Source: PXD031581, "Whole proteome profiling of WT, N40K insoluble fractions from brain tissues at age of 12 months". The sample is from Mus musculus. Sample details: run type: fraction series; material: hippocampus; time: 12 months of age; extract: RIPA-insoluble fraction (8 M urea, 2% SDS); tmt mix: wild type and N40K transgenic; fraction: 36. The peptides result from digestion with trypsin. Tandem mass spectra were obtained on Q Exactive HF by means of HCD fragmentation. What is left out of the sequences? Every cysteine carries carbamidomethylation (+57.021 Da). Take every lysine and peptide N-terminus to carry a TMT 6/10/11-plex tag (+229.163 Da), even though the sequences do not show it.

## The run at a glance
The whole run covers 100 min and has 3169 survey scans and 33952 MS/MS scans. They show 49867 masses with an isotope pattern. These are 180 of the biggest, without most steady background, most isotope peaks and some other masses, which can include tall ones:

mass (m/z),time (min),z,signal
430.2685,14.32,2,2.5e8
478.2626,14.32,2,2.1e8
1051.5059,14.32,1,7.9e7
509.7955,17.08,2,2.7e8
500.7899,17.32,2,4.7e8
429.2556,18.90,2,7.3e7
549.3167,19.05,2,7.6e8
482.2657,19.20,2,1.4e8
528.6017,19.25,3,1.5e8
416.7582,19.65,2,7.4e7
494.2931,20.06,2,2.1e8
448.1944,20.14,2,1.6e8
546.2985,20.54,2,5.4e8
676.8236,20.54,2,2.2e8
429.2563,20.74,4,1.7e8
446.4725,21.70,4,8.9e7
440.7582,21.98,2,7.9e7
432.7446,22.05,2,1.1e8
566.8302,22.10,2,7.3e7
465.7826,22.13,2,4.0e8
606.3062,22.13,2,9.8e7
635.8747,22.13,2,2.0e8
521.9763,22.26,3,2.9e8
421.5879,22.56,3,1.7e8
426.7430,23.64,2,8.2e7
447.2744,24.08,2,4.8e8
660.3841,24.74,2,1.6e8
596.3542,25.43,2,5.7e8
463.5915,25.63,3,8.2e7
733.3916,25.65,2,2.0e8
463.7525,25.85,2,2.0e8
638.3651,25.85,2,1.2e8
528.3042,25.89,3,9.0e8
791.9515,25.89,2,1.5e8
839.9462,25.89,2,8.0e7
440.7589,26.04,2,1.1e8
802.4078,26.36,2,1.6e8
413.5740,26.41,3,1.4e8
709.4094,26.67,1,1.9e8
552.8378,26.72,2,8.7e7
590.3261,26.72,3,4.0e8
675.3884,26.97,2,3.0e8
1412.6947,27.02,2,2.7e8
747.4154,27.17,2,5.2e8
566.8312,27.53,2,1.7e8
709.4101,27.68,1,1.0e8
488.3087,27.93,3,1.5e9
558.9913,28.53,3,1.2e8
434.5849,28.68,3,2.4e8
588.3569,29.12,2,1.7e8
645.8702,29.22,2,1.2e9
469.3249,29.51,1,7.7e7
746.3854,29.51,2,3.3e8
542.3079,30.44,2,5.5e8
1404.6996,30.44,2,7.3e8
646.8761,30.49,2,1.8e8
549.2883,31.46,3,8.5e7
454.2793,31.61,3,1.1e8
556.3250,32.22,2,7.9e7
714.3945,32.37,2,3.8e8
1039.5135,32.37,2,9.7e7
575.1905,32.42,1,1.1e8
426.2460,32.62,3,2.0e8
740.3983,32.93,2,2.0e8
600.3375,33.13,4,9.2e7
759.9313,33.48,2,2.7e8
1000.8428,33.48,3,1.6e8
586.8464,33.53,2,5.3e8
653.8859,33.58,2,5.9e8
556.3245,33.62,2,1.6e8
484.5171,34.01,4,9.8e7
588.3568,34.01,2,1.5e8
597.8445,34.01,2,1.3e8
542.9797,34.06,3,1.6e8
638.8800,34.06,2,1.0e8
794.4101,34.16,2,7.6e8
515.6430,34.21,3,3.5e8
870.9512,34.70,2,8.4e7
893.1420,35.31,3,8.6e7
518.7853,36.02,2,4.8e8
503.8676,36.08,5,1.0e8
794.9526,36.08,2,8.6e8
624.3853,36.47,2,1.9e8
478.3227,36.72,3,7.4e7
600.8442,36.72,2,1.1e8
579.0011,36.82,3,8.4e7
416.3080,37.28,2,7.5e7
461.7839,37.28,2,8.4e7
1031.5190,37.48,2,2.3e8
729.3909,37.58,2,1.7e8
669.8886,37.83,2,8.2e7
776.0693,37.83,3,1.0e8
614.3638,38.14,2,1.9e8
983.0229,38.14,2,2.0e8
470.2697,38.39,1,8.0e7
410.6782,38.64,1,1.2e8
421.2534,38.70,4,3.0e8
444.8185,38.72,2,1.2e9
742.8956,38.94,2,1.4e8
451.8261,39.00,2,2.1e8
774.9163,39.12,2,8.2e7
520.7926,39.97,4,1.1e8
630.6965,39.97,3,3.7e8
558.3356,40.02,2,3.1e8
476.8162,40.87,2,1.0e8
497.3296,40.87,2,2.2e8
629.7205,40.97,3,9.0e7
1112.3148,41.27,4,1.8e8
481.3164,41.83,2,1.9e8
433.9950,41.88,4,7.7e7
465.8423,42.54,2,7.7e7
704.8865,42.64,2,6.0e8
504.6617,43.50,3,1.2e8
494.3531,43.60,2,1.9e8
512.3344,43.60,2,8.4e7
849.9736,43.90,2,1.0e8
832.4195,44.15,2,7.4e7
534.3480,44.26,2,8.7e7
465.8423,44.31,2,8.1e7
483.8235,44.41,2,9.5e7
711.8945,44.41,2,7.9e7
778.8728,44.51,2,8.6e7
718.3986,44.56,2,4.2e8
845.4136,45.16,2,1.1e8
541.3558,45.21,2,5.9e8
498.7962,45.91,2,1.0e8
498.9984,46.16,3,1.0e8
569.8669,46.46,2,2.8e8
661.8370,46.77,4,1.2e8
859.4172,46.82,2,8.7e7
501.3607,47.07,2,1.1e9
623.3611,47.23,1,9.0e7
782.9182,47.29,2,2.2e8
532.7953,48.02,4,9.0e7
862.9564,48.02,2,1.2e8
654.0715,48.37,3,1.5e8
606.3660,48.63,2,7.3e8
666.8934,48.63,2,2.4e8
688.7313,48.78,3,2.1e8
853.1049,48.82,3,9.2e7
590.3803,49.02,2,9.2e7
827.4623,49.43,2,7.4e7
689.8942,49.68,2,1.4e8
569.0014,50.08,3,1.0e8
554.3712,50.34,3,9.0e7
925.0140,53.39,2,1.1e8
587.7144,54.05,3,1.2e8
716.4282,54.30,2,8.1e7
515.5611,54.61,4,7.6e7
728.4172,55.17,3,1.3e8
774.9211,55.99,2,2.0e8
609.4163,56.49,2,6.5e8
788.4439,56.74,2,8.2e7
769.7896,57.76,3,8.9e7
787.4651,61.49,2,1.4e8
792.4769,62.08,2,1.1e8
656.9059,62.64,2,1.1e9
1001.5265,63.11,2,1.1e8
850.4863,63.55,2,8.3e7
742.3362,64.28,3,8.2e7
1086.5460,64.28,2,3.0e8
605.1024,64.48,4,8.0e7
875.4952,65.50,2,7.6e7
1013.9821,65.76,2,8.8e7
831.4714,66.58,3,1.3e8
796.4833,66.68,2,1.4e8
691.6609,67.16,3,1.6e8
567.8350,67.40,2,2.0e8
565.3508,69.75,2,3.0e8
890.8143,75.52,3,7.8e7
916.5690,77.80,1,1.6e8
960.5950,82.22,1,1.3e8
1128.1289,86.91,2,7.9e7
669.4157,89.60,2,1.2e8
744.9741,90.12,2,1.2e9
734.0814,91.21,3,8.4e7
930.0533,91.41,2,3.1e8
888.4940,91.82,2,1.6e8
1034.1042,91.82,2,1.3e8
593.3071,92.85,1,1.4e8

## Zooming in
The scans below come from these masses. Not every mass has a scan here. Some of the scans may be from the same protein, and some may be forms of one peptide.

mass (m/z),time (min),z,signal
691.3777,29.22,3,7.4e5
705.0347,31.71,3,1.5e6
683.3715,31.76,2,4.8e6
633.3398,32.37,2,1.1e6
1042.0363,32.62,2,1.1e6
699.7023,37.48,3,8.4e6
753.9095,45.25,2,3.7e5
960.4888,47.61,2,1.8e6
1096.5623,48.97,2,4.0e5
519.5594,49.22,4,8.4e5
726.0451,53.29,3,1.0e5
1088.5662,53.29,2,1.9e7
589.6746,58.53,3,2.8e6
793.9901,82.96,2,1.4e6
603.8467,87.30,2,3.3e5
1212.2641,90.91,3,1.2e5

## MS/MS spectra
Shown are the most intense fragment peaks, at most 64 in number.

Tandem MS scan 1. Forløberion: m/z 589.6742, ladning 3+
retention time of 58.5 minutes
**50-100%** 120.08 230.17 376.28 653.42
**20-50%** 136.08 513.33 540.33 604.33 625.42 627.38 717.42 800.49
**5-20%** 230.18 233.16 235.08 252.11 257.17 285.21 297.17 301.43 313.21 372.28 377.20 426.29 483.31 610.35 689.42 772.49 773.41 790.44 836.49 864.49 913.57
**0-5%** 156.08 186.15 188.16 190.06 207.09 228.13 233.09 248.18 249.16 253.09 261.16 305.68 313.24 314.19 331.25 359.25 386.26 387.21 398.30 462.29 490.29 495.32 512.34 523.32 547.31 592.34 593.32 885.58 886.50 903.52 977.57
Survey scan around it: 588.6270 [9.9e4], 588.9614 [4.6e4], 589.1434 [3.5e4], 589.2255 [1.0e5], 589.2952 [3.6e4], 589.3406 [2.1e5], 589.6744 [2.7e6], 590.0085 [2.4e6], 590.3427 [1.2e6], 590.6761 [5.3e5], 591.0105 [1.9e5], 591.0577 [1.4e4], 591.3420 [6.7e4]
Sequences that fit:
* M[+15.9949]IGGLFIYNHK (confidence 99%)
From: AP-2 complex subunit mu (Ap2m1, P84091)
Ions assigned:
mz,ion
120.08,imm(F)
376.28,y1+
230.17,tag ion
653.42,b5-CH4SO+
136.08,imm(Y)
800.49,b6-CH4SO+
717.42,b5+
540.33,b4-CH4SO+
513.33,y2+
604.33,b4+
627.38,y3+
790.44,y4+
864.49,b6+
689.42,a5+
913.57,b7-CH4SO+
773.41,y4-NH3+
257.17,y2++
610.35,y3-NH3+
377.20,b1+
233.16,int LF-CO
483.31,b3-CH4SO+
252.11,int NH
426.29,b2-CH4SO+
836.49,a6+
228.13,int IGG
387.21,y4-NH3++
314.19,y3++
547.31,b3+
490.29,b2+
305.68,y3-NH3++
977.57,b7+
903.52,y5+
261.16,int LF
359.25,y1-NH3+
495.32,y2-H2O+
886.50,y5-NH3+
462.29,a2+

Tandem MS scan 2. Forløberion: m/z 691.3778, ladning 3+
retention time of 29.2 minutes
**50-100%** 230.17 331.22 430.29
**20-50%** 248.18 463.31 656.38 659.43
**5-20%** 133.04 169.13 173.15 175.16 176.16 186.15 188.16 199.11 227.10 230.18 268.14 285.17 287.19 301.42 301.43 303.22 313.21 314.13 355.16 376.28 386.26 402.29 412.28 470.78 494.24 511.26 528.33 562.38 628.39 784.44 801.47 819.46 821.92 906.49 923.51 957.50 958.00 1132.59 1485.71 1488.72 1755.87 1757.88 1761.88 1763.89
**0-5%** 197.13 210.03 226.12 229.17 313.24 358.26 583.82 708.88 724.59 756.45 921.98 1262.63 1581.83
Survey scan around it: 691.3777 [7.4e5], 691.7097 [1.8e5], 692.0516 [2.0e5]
Sequences that fit:
* TVPEQRPESCPVSK (confidence 99%)
From: CCAAT/enhancer-binding protein zeta (Cebpz, A0A0R4J046)
Ions assigned:
mz,ion
230.17,tag ion
430.29,b2+
331.22,b1+
463.31,y2+
659.43,y4+
656.38,b4+
402.29,a2+
227.10,int PE
303.22,a1+
376.28,y1+
906.49,y6+
821.92,y12++
1132.59,y8+
199.11,int PE-CO
355.16,int PEQ
819.46,y5+
562.38,y3+
923.51,b6-NH3+
169.13,int VP-CO
628.39,a4+
784.44,b5+
511.26,int PEQR
412.28,b2-H2O+
133.04,imm(C(cam))
314.13,int PES
285.17,int QR
470.78,b6++
708.88,y10++
756.45,a5+
583.82,b8++
197.13,int VP
358.26,y1-H2O+

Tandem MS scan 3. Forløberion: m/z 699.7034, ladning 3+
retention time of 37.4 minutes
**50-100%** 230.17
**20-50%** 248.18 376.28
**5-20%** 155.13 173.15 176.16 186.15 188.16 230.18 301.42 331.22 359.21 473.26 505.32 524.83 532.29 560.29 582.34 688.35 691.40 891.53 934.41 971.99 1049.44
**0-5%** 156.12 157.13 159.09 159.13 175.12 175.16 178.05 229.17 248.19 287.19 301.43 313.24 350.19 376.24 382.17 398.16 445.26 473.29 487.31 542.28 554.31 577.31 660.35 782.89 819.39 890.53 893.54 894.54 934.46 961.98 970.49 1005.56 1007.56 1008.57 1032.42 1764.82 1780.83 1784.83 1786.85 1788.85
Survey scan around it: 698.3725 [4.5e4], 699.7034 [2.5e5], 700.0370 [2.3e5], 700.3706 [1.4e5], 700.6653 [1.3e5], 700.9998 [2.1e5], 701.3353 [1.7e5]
Sequences that fit:
* ENSQMDDKWEK (confidence 99%)
From: Vacuolar protein sorting-associated protein 35 (Vps35, Q9EQH3)
Ions assigned:
mz,ion
230.17,tag ion
376.28,y1+
505.32,y2+
1049.44,b7+
359.21,b1+
934.41,b6+
524.83,y4++
691.40,y3+
331.22,a1+
688.35,b4+
473.26,b2+
582.34,y5++
560.29,b3+
532.29,a3+
660.35,a4+
819.39,b5+
445.26,a2+
487.31,y2-H2O+
1032.42,b7-NH3+
542.28,b3-H2O+
159.09,imm(W)

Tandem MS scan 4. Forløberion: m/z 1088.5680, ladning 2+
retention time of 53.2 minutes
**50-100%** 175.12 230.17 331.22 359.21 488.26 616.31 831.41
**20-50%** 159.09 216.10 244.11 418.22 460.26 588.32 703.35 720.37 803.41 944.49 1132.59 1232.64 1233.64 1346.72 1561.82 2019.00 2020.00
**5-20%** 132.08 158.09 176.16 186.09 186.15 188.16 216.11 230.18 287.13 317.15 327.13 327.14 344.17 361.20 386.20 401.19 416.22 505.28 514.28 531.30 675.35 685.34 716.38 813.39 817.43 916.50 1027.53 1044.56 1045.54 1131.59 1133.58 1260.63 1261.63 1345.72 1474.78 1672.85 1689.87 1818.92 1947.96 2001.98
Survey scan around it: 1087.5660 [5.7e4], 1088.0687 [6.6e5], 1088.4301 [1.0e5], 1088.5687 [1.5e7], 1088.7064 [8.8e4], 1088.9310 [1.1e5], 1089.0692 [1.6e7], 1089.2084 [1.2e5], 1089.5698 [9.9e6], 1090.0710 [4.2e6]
Sequences that fit:
* EEQSQITSQVTGQIGWR (confidence 99%)
From: AP-2 complex subunit mu (Ap2m1, P84091)
Ions assigned:
mz,ion
230.17,tag ion
359.21,b1+
488.26,b2+
831.41,b5+
175.12,y1+
616.31,b3+
331.22,a1+
703.35,b4+
460.26,a2+
944.49,b6+
803.41,a5+
1232.64,y11+
588.32,a3+
418.22,y3+
159.09,imm(W)
244.11,int GW
216.10,int QS
158.09,y1-NH3+
817.43,y7+
716.38,y6+
675.35,a4+
287.13,int TGQ
916.50,y8+
401.19,y3-NH3+
1131.59,y10+
813.39,b5-H2O+
344.17,y2-NH3+
531.30,y4+
1045.54,b7+
1261.63,b9+ iso1
514.28,y4-NH3+
1345.72,y12+
216.11,int GW-CO
685.34,b4-H2O+
186.09,int GQ
361.20,y2+
1260.63,b9+
1027.53,b7-H2O+
1044.56,y9+
416.22,int TSQV
317.15,int TSQ
386.20,int QVTG

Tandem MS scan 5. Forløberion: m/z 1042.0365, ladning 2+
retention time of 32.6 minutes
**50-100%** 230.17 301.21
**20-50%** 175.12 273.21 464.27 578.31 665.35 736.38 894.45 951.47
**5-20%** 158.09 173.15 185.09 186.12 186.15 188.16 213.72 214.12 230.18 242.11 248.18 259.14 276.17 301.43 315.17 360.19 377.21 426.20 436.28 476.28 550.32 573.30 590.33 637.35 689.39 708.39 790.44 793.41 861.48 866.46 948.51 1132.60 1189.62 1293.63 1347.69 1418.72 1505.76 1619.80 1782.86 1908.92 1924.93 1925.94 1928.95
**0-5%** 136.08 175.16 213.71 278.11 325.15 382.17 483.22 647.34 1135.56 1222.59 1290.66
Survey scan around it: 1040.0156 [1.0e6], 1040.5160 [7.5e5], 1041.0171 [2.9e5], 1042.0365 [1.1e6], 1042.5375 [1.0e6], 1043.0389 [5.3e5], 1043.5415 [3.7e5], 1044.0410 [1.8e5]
Sequences that fit:
* AYNSAGTGPSSATVNVTTR (confidence 99%)
From: Contactin-4 (Cntn4, Q69Z26)
Ions assigned:
mz,ion
230.17,tag ion
301.21,b1+
273.21,a1+
578.31,b3+
175.12,y1+
665.35,b4+
464.27,b2+
736.38,b5+
894.45,b7+
951.47,b8+
793.41,b6+
436.28,a2+
1189.62,y12+
637.35,a4+
1347.69,y14+
1132.60,y11+
1418.72,y15+
708.39,a5+
550.32,a3+
1505.76,y16+
573.30,y5-NH3+
377.21,y3+
866.46,a7+
590.33,y5+
1619.80,y17+
861.48,y8+
476.28,y4+
1782.86,y18+
259.14,y2-NH3+
158.09,y1-NH3+
360.19,y3-NH3+
276.17,y2+
315.17,int TVN
948.51,y9+
790.44,y7+
214.12,int VN
242.11,int GPS
186.12,int VN-CO
185.09,int PS
689.39,y6+
1293.63,b12+
1290.66,y13+
278.11,int YN
1222.59,b11+
1135.56,b10+
136.08,imm(Y)
647.34,b4-H2O+

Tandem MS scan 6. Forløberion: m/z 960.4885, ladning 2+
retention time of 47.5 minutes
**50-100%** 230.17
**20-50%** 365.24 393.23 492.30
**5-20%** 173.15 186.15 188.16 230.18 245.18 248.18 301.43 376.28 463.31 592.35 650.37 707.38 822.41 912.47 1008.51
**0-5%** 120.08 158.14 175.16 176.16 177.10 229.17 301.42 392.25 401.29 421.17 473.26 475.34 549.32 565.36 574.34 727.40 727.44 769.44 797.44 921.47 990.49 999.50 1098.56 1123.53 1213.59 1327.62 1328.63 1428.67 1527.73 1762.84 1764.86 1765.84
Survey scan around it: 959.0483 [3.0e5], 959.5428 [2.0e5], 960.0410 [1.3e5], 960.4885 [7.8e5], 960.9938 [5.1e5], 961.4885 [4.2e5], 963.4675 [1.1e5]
Sequences that fit:
* YVTGFDSVDDESK (confidence 99%)
From: AMP deaminase 3 (Ampd3, O08739)
Ions assigned:
mz,ion
230.17,tag ion
393.23,b1+
365.24,a1+
492.30,b2+
592.35,y3+
376.28,y1+
912.47,b6+
463.31,y2+
707.38,y4+
1008.51,y7+
650.37,b4+
822.41,y5+
1328.63,b10+
1428.67,y11+
999.50,b7+
797.44,b5+
769.44,a5+
574.34,y3-H2O+
120.08,imm(F)
1327.62,y10+
1213.59,b9+
1123.53,y8+
921.47,y6+
565.36,a3+
421.17,int TGFD
1098.56,b8+
1527.73,y12+
990.49,y7-H2O+

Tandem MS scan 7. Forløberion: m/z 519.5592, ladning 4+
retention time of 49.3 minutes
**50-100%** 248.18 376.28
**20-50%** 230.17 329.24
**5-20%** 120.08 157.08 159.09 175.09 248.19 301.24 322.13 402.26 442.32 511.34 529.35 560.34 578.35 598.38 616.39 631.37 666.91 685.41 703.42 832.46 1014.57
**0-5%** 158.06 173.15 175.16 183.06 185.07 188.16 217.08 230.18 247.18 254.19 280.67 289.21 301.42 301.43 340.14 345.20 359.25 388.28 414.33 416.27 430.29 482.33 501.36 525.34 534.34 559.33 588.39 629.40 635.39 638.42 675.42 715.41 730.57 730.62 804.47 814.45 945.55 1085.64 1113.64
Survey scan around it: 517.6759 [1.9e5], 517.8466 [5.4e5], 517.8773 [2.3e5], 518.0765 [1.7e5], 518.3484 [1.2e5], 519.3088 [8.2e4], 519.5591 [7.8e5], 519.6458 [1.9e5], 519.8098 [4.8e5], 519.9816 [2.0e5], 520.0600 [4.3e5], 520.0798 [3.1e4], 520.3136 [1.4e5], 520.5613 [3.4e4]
Sequences that fit: no reliable match

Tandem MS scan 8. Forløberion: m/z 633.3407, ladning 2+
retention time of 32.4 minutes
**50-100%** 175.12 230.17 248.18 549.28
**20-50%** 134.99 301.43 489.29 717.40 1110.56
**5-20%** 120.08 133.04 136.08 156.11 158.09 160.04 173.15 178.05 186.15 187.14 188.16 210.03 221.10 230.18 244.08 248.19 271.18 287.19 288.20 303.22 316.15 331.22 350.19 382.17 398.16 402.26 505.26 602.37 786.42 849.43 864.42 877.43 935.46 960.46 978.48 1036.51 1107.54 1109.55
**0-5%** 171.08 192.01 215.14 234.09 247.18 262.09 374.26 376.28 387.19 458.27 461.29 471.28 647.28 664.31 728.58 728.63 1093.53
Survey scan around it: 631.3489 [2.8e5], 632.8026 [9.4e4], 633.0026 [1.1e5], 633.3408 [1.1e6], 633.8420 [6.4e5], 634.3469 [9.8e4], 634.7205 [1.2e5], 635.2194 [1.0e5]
Sequences that fit:
* TASLDCTIR (confidence 99%)
From: FRAS1-related extracellular matrix protein 1 (Frem1, Q684R7)
Ions assigned:
mz,ion
230.17,tag ion
549.28,y4+
175.12,y1+
717.40,b5+
489.29,b3+
602.37,b4+
158.09,y1-NH3+
331.22,b1+
402.26,b2+
303.22,a1+
877.43,b6+
271.18,y2-NH3+
935.46,y8+
187.14,int TI-CO
133.04,imm(C(cam))
960.46,b7-H2O+
288.20,y2+
864.42,y7+
316.15,int SLD
849.43,a6+
244.08,int CT-H2O
978.48,b7+
647.28,y5-NH3+
471.28,b3-H2O+
234.09,int CT-CO
387.19,int ASLD
215.14,int TI
374.26,a2+
664.31,y5+
461.29,a3+
262.09,int CT

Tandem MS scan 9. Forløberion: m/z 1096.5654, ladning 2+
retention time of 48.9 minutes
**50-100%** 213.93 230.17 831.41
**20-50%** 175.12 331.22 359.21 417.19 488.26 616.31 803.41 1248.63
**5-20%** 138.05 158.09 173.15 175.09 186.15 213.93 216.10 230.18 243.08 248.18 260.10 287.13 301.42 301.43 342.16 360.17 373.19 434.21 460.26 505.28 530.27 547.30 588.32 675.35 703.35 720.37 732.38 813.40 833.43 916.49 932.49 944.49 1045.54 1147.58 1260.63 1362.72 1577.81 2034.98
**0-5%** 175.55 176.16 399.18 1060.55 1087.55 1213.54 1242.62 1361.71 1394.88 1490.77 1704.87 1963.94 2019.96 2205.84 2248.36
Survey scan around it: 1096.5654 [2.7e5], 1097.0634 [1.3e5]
Compared with scan 4, the neutral mass is about 15.99 Da heavier. The peaks in common include scan 4's b2+, b3+, b4+, b5+, b6+, b7+, b9+ and y1+. Moved by the same mass: that scan's y3+ to 434.21, y4+ to 547.30, y6+ to 732.38, y7+ to 833.43, y8+ to 932.49.
Sequences that fit:
* EEQSQITSQVTGQIGW[+15.9949]R (confidence 75%)
From: AP-2 complex subunit mu (Ap2m1, P84091), if the peptide is right
Ions assigned:
mz,ion
230.17,tag ion
831.41,b5+
488.26,b2+
616.31,b3+
359.21,b1+
175.12,y1+
331.22,a1+
1248.63,y11+
803.41,a5+
417.19,y3-NH3+
703.35,b4+
460.26,a2+
1147.58,y10+
216.10,int QS
944.49,b6+
287.13,int TGQ
675.35,y5+
1045.54,b7+
1260.63,b9+
434.21,y3+
732.38,y6+
932.49,y8+
588.32,a3+
833.43,y7+
1362.72,y12+ iso1
360.17,y2-NH3+
158.09,y1-NH3+
530.27,y4-NH3+
813.40,b5-H2O+
916.49,a6+
260.10,int GW[+15.9949]
373.19,int IGW[+15.9949]
547.30,y4+
1361.71,y12+
1060.55,y9+
1704.87,y15+
1087.55,parent-H2O++
1242.62,b9-H2O+

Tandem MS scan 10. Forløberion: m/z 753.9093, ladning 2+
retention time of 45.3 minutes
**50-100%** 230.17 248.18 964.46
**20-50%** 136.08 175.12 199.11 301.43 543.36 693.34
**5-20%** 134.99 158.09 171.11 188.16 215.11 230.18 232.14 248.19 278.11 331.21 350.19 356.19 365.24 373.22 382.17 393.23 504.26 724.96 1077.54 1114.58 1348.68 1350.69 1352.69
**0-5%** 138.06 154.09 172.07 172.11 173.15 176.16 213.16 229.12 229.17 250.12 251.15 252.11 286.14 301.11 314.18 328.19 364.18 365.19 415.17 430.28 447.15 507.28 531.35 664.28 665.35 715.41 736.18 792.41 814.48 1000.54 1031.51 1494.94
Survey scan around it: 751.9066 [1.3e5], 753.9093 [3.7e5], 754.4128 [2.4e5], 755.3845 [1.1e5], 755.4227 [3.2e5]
Sequences that fit:
* YNGEVGDIVVGR (confidence 99%)
From: Exosome complex component RRP4 (Exosc2, Q8VBV3)
Ions assigned:
mz,ion
230.17,tag ion
964.46,b7+
543.36,y5+
175.12,y1+
136.08,imm(Y)
693.34,b4+
158.09,y1-NH3+
365.24,a1+
393.23,b1+
215.11,y2-NH3+
232.14,y2+
1114.58,y11+
331.21,y3+
1077.54,b8+
1000.54,y10+
665.35,a4+
430.28,y4+
314.18,y3-NH3+
507.28,b2+
814.48,y8+
286.14,int GEV
792.41,b5+
328.19,int DIV
301.11,int NGE
715.41,y7+

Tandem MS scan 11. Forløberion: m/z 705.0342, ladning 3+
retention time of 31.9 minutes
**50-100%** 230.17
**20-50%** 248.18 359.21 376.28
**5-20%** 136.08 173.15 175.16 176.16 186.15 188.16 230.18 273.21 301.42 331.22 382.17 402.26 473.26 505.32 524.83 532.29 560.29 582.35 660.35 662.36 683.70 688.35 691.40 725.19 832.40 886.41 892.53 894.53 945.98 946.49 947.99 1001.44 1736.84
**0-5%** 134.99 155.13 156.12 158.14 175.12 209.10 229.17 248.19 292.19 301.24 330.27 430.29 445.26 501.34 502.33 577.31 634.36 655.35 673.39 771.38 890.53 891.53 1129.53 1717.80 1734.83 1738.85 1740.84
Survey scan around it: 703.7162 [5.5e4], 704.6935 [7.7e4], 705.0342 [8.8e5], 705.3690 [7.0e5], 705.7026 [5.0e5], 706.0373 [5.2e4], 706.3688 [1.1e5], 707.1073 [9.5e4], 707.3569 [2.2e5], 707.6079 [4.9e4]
Against scan 3, the neutral mass is about 15.99 Da heavier. Shared peaks include scan 3's b2+, b3+, b4+, y1+, y2+, y3+, y4++ and y5++.
Sequences that fit:
* ENSQM[+15.9949]DDKWEK (confidence 99%)
From: Vacuolar protein sorting-associated protein 35 (Vps35, Q9EQH3)
Ions assigned:
mz,ion
230.17,tag ion
376.28,y1+
359.21,b1+
331.22,a1+
1001.44,b7-CH4SO+
524.83,y4++
691.40,y3+
505.32,y2+
886.41,b6-CH4SO+
560.29,b3+
532.29,a3+
473.26,b2+
688.35,b4+
683.70,parent-CH4SO+++
660.35,a4+
582.35,y5++
771.38,b5-CH4SO+
673.39,y3-H2O+
445.26,a2+

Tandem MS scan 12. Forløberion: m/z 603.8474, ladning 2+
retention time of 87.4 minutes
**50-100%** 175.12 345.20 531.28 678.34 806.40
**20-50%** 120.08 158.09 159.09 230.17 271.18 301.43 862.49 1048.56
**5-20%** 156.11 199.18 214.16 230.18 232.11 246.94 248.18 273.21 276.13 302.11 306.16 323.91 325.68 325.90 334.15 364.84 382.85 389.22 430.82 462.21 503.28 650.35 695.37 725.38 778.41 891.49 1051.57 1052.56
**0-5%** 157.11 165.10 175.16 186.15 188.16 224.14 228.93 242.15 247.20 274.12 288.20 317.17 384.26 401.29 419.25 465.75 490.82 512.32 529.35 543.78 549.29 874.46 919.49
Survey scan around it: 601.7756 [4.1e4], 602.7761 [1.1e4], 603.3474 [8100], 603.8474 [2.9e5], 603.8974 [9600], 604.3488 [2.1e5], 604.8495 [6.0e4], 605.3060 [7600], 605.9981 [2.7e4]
Sequences that fit:
* DWFQLLR (confidence 99%)
From: Testican-2 (Spock2, Q9ER58)
Ions assigned:
mz,ion
175.12,y1+
806.40,b4+
345.20,b1+
678.34,b3+
531.28,b2+
862.49,y6+
230.17,tag ion
159.09,imm(W)
158.09,y1-NH3+
120.08,imm(F)
271.18,y2-NH3+
650.35,a3+
778.41,a4+
276.13,int FQ
503.28,a2+
306.16,int WF-CO
462.21,int WFQ
334.15,int WF
214.16,int QL-CO
389.22,int FQL
891.49,a5+
919.49,b5+
401.29,y3+
288.20,y2+
384.26,y3-NH3+
157.11,y1-H2O+
529.35,y4+
242.15,int QL
512.32,y4-NH3+

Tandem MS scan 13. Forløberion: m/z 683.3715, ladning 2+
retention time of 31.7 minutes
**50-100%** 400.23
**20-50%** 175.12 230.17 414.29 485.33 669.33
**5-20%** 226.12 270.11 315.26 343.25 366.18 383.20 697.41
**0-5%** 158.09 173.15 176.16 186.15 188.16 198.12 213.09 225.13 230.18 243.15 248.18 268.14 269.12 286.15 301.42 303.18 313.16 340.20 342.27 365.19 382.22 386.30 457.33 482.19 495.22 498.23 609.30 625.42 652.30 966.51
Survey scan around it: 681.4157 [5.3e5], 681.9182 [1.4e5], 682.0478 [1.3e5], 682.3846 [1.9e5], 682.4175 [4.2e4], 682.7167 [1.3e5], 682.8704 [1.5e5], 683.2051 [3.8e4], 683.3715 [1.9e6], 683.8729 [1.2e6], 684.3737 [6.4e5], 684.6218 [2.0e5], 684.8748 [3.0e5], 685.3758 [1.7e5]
Sequences that fit:
* LAAPDPGDPQR (confidence 99%)
From: PRA1 family protein 2 (Praf2, Q9JIG8)
Ions assigned:
mz,ion
400.23,y3+
230.17,tag ion
414.29,b2+
669.33,y6+
175.12,y1+
485.33,b3+
343.25,b1+
697.41,b5+
383.20,y3-NH3+
315.26,a1+
226.12,int PQ
270.11,int DPG
386.30,a2+
286.15,y2-NH3+
457.33,a3+
382.22,y3-H2O+
652.30,y6-NH3+
966.51,b8+
213.09,int PD
198.12,int PQ-CO
158.09,y1-NH3+
482.19,int PDPGD
303.18,y2+
498.23,y4-NH3+
495.22,int PGDPQ

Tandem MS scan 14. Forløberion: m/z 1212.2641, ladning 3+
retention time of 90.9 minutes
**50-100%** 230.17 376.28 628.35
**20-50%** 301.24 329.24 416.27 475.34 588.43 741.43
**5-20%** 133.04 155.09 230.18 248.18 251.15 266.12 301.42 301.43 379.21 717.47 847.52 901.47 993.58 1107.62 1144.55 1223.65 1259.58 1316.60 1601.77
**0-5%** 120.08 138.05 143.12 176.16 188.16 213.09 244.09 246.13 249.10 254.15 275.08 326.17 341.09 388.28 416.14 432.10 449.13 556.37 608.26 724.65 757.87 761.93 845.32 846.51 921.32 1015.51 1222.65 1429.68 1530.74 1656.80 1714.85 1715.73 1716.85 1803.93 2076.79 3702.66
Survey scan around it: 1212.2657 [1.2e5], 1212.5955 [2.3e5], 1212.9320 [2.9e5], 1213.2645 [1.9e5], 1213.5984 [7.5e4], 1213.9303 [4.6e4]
Sequences that fit:
* VSPDLCNEDGLTALHQCCIDNFEEIVK (confidence 99%)
From: Protein phosphatase 1 regulatory inhibitor subunit 16B (Ppp1r16b, Q8VHQ3)
Ions assigned:
mz,ion
230.17,tag ion
376.28,y1+
628.35,b4+
416.27,b2+
475.34,y2+
329.24,b1+
301.24,a1+
741.43,b5+
588.43,y3+
266.12,int HQ
1259.58,b9+
901.47,b6+
717.47,y4+
1107.62,y7+
1316.60,b10+
251.15,int LH
379.21,int LHQ
133.04,imm(C(cam))
1601.77,b13+
993.58,y6+
1144.55,b8+
1222.65,y8+
1429.68,b11+
120.08,imm(F)
1015.51,b7+
244.09,int NE
326.17,int PDL
846.51,y5+
275.08,int CN
449.13,int QCC
213.09,int PD
1714.85,b14+
388.28,a2+
1530.74,b12+
416.14,int NEDG

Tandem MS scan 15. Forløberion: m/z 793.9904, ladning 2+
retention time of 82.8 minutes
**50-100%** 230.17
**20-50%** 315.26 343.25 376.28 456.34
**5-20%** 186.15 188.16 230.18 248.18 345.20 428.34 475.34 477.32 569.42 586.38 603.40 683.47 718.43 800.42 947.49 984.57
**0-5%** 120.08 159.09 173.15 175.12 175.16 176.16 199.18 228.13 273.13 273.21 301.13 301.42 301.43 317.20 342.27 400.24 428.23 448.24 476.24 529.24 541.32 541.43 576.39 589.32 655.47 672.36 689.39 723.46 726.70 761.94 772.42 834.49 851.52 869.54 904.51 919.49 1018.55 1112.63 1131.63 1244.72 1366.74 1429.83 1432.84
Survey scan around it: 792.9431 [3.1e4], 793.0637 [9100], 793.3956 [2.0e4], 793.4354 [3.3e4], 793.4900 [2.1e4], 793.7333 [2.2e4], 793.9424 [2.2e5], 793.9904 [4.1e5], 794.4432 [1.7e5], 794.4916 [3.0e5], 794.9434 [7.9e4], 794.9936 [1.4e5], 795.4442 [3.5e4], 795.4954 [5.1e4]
Sequences that fit:
* IILNWDQVK (confidence 99%)
From: Contactin-4 (Cntn4, Q69Z26)
Ions assigned:
mz,ion
230.17,tag ion
343.25,b1+
376.28,y1+
456.34,b2+
315.26,a1+
603.40,y3+
569.42,b3+
683.47,b4+
475.34,y2+
984.57,b6+
586.38,y3-NH3+
428.34,a2+
718.43,y4+
1018.55,y6+
159.09,imm(W)
904.51,y5+
301.13,int NW
1131.63,y7+
1244.72,y8+
1112.63,b7+
541.43,a3+
228.13,int LN
655.47,a4+
273.13,int NW-CO
869.54,b5+
529.24,int LNWD

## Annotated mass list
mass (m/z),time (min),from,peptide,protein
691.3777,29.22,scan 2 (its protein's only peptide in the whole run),TVPEQRPESCPVSK,Cebpz (rests on one peptide)
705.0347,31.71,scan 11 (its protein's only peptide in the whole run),ENSQM[+15.9949]DDKWEK,Vps35 (rests on one peptide)
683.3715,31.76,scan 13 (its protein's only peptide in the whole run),LAAPDPGDPQR,Praf2 (rests on one peptide)
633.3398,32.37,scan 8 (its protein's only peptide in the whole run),TASLDCTIR,Frem1 (rests on one peptide)
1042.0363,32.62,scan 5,AYNSAGTGPSSATVNVTTR,Cntn4
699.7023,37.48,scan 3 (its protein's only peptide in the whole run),ENSQMDDKWEK,Vps35 (rests on one peptide)
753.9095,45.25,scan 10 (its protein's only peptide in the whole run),YNGEVGDIVVGR,Exosc2 (rests on one peptide)
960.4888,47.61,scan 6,YVTGFDSVDDESK,Ampd3
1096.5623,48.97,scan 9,EEQSQITSQVTGQIGW[+15.9949]R (uncertain),"Ap2m1, if the peptide is right"
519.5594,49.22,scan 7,unlabelled,-
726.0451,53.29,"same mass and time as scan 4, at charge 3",EEQSQITSQVTGQIGWR,Ap2m1
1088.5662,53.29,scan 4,EEQSQITSQVTGQIGWR,Ap2m1
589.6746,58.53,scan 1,M[+15.9949]IGGLFIYNHK,Ap2m1
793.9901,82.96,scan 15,IILNWDQVK,Cntn4
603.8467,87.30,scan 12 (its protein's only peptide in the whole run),DWFQLLR,Spock2 (rests on one peptide)
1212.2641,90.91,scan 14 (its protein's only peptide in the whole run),VSPDLCNEDGLTALHQCCIDNFEEIVK,Ppp1r16b (rests on one peptide)

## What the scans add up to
- Scans 1 and 4: 2 peptides of AP-2 complex subunit mu (Ap2m1, P84091). These scans cover residues 1-11 and 146-162 of its 435 residues. Scan 9 may belong here too.
- Scans 5 and 15: 2 peptides of Contactin-4 (Cntn4, Q69Z26). These scans cover residues 879-897 and 917-925 of its 1026 residues.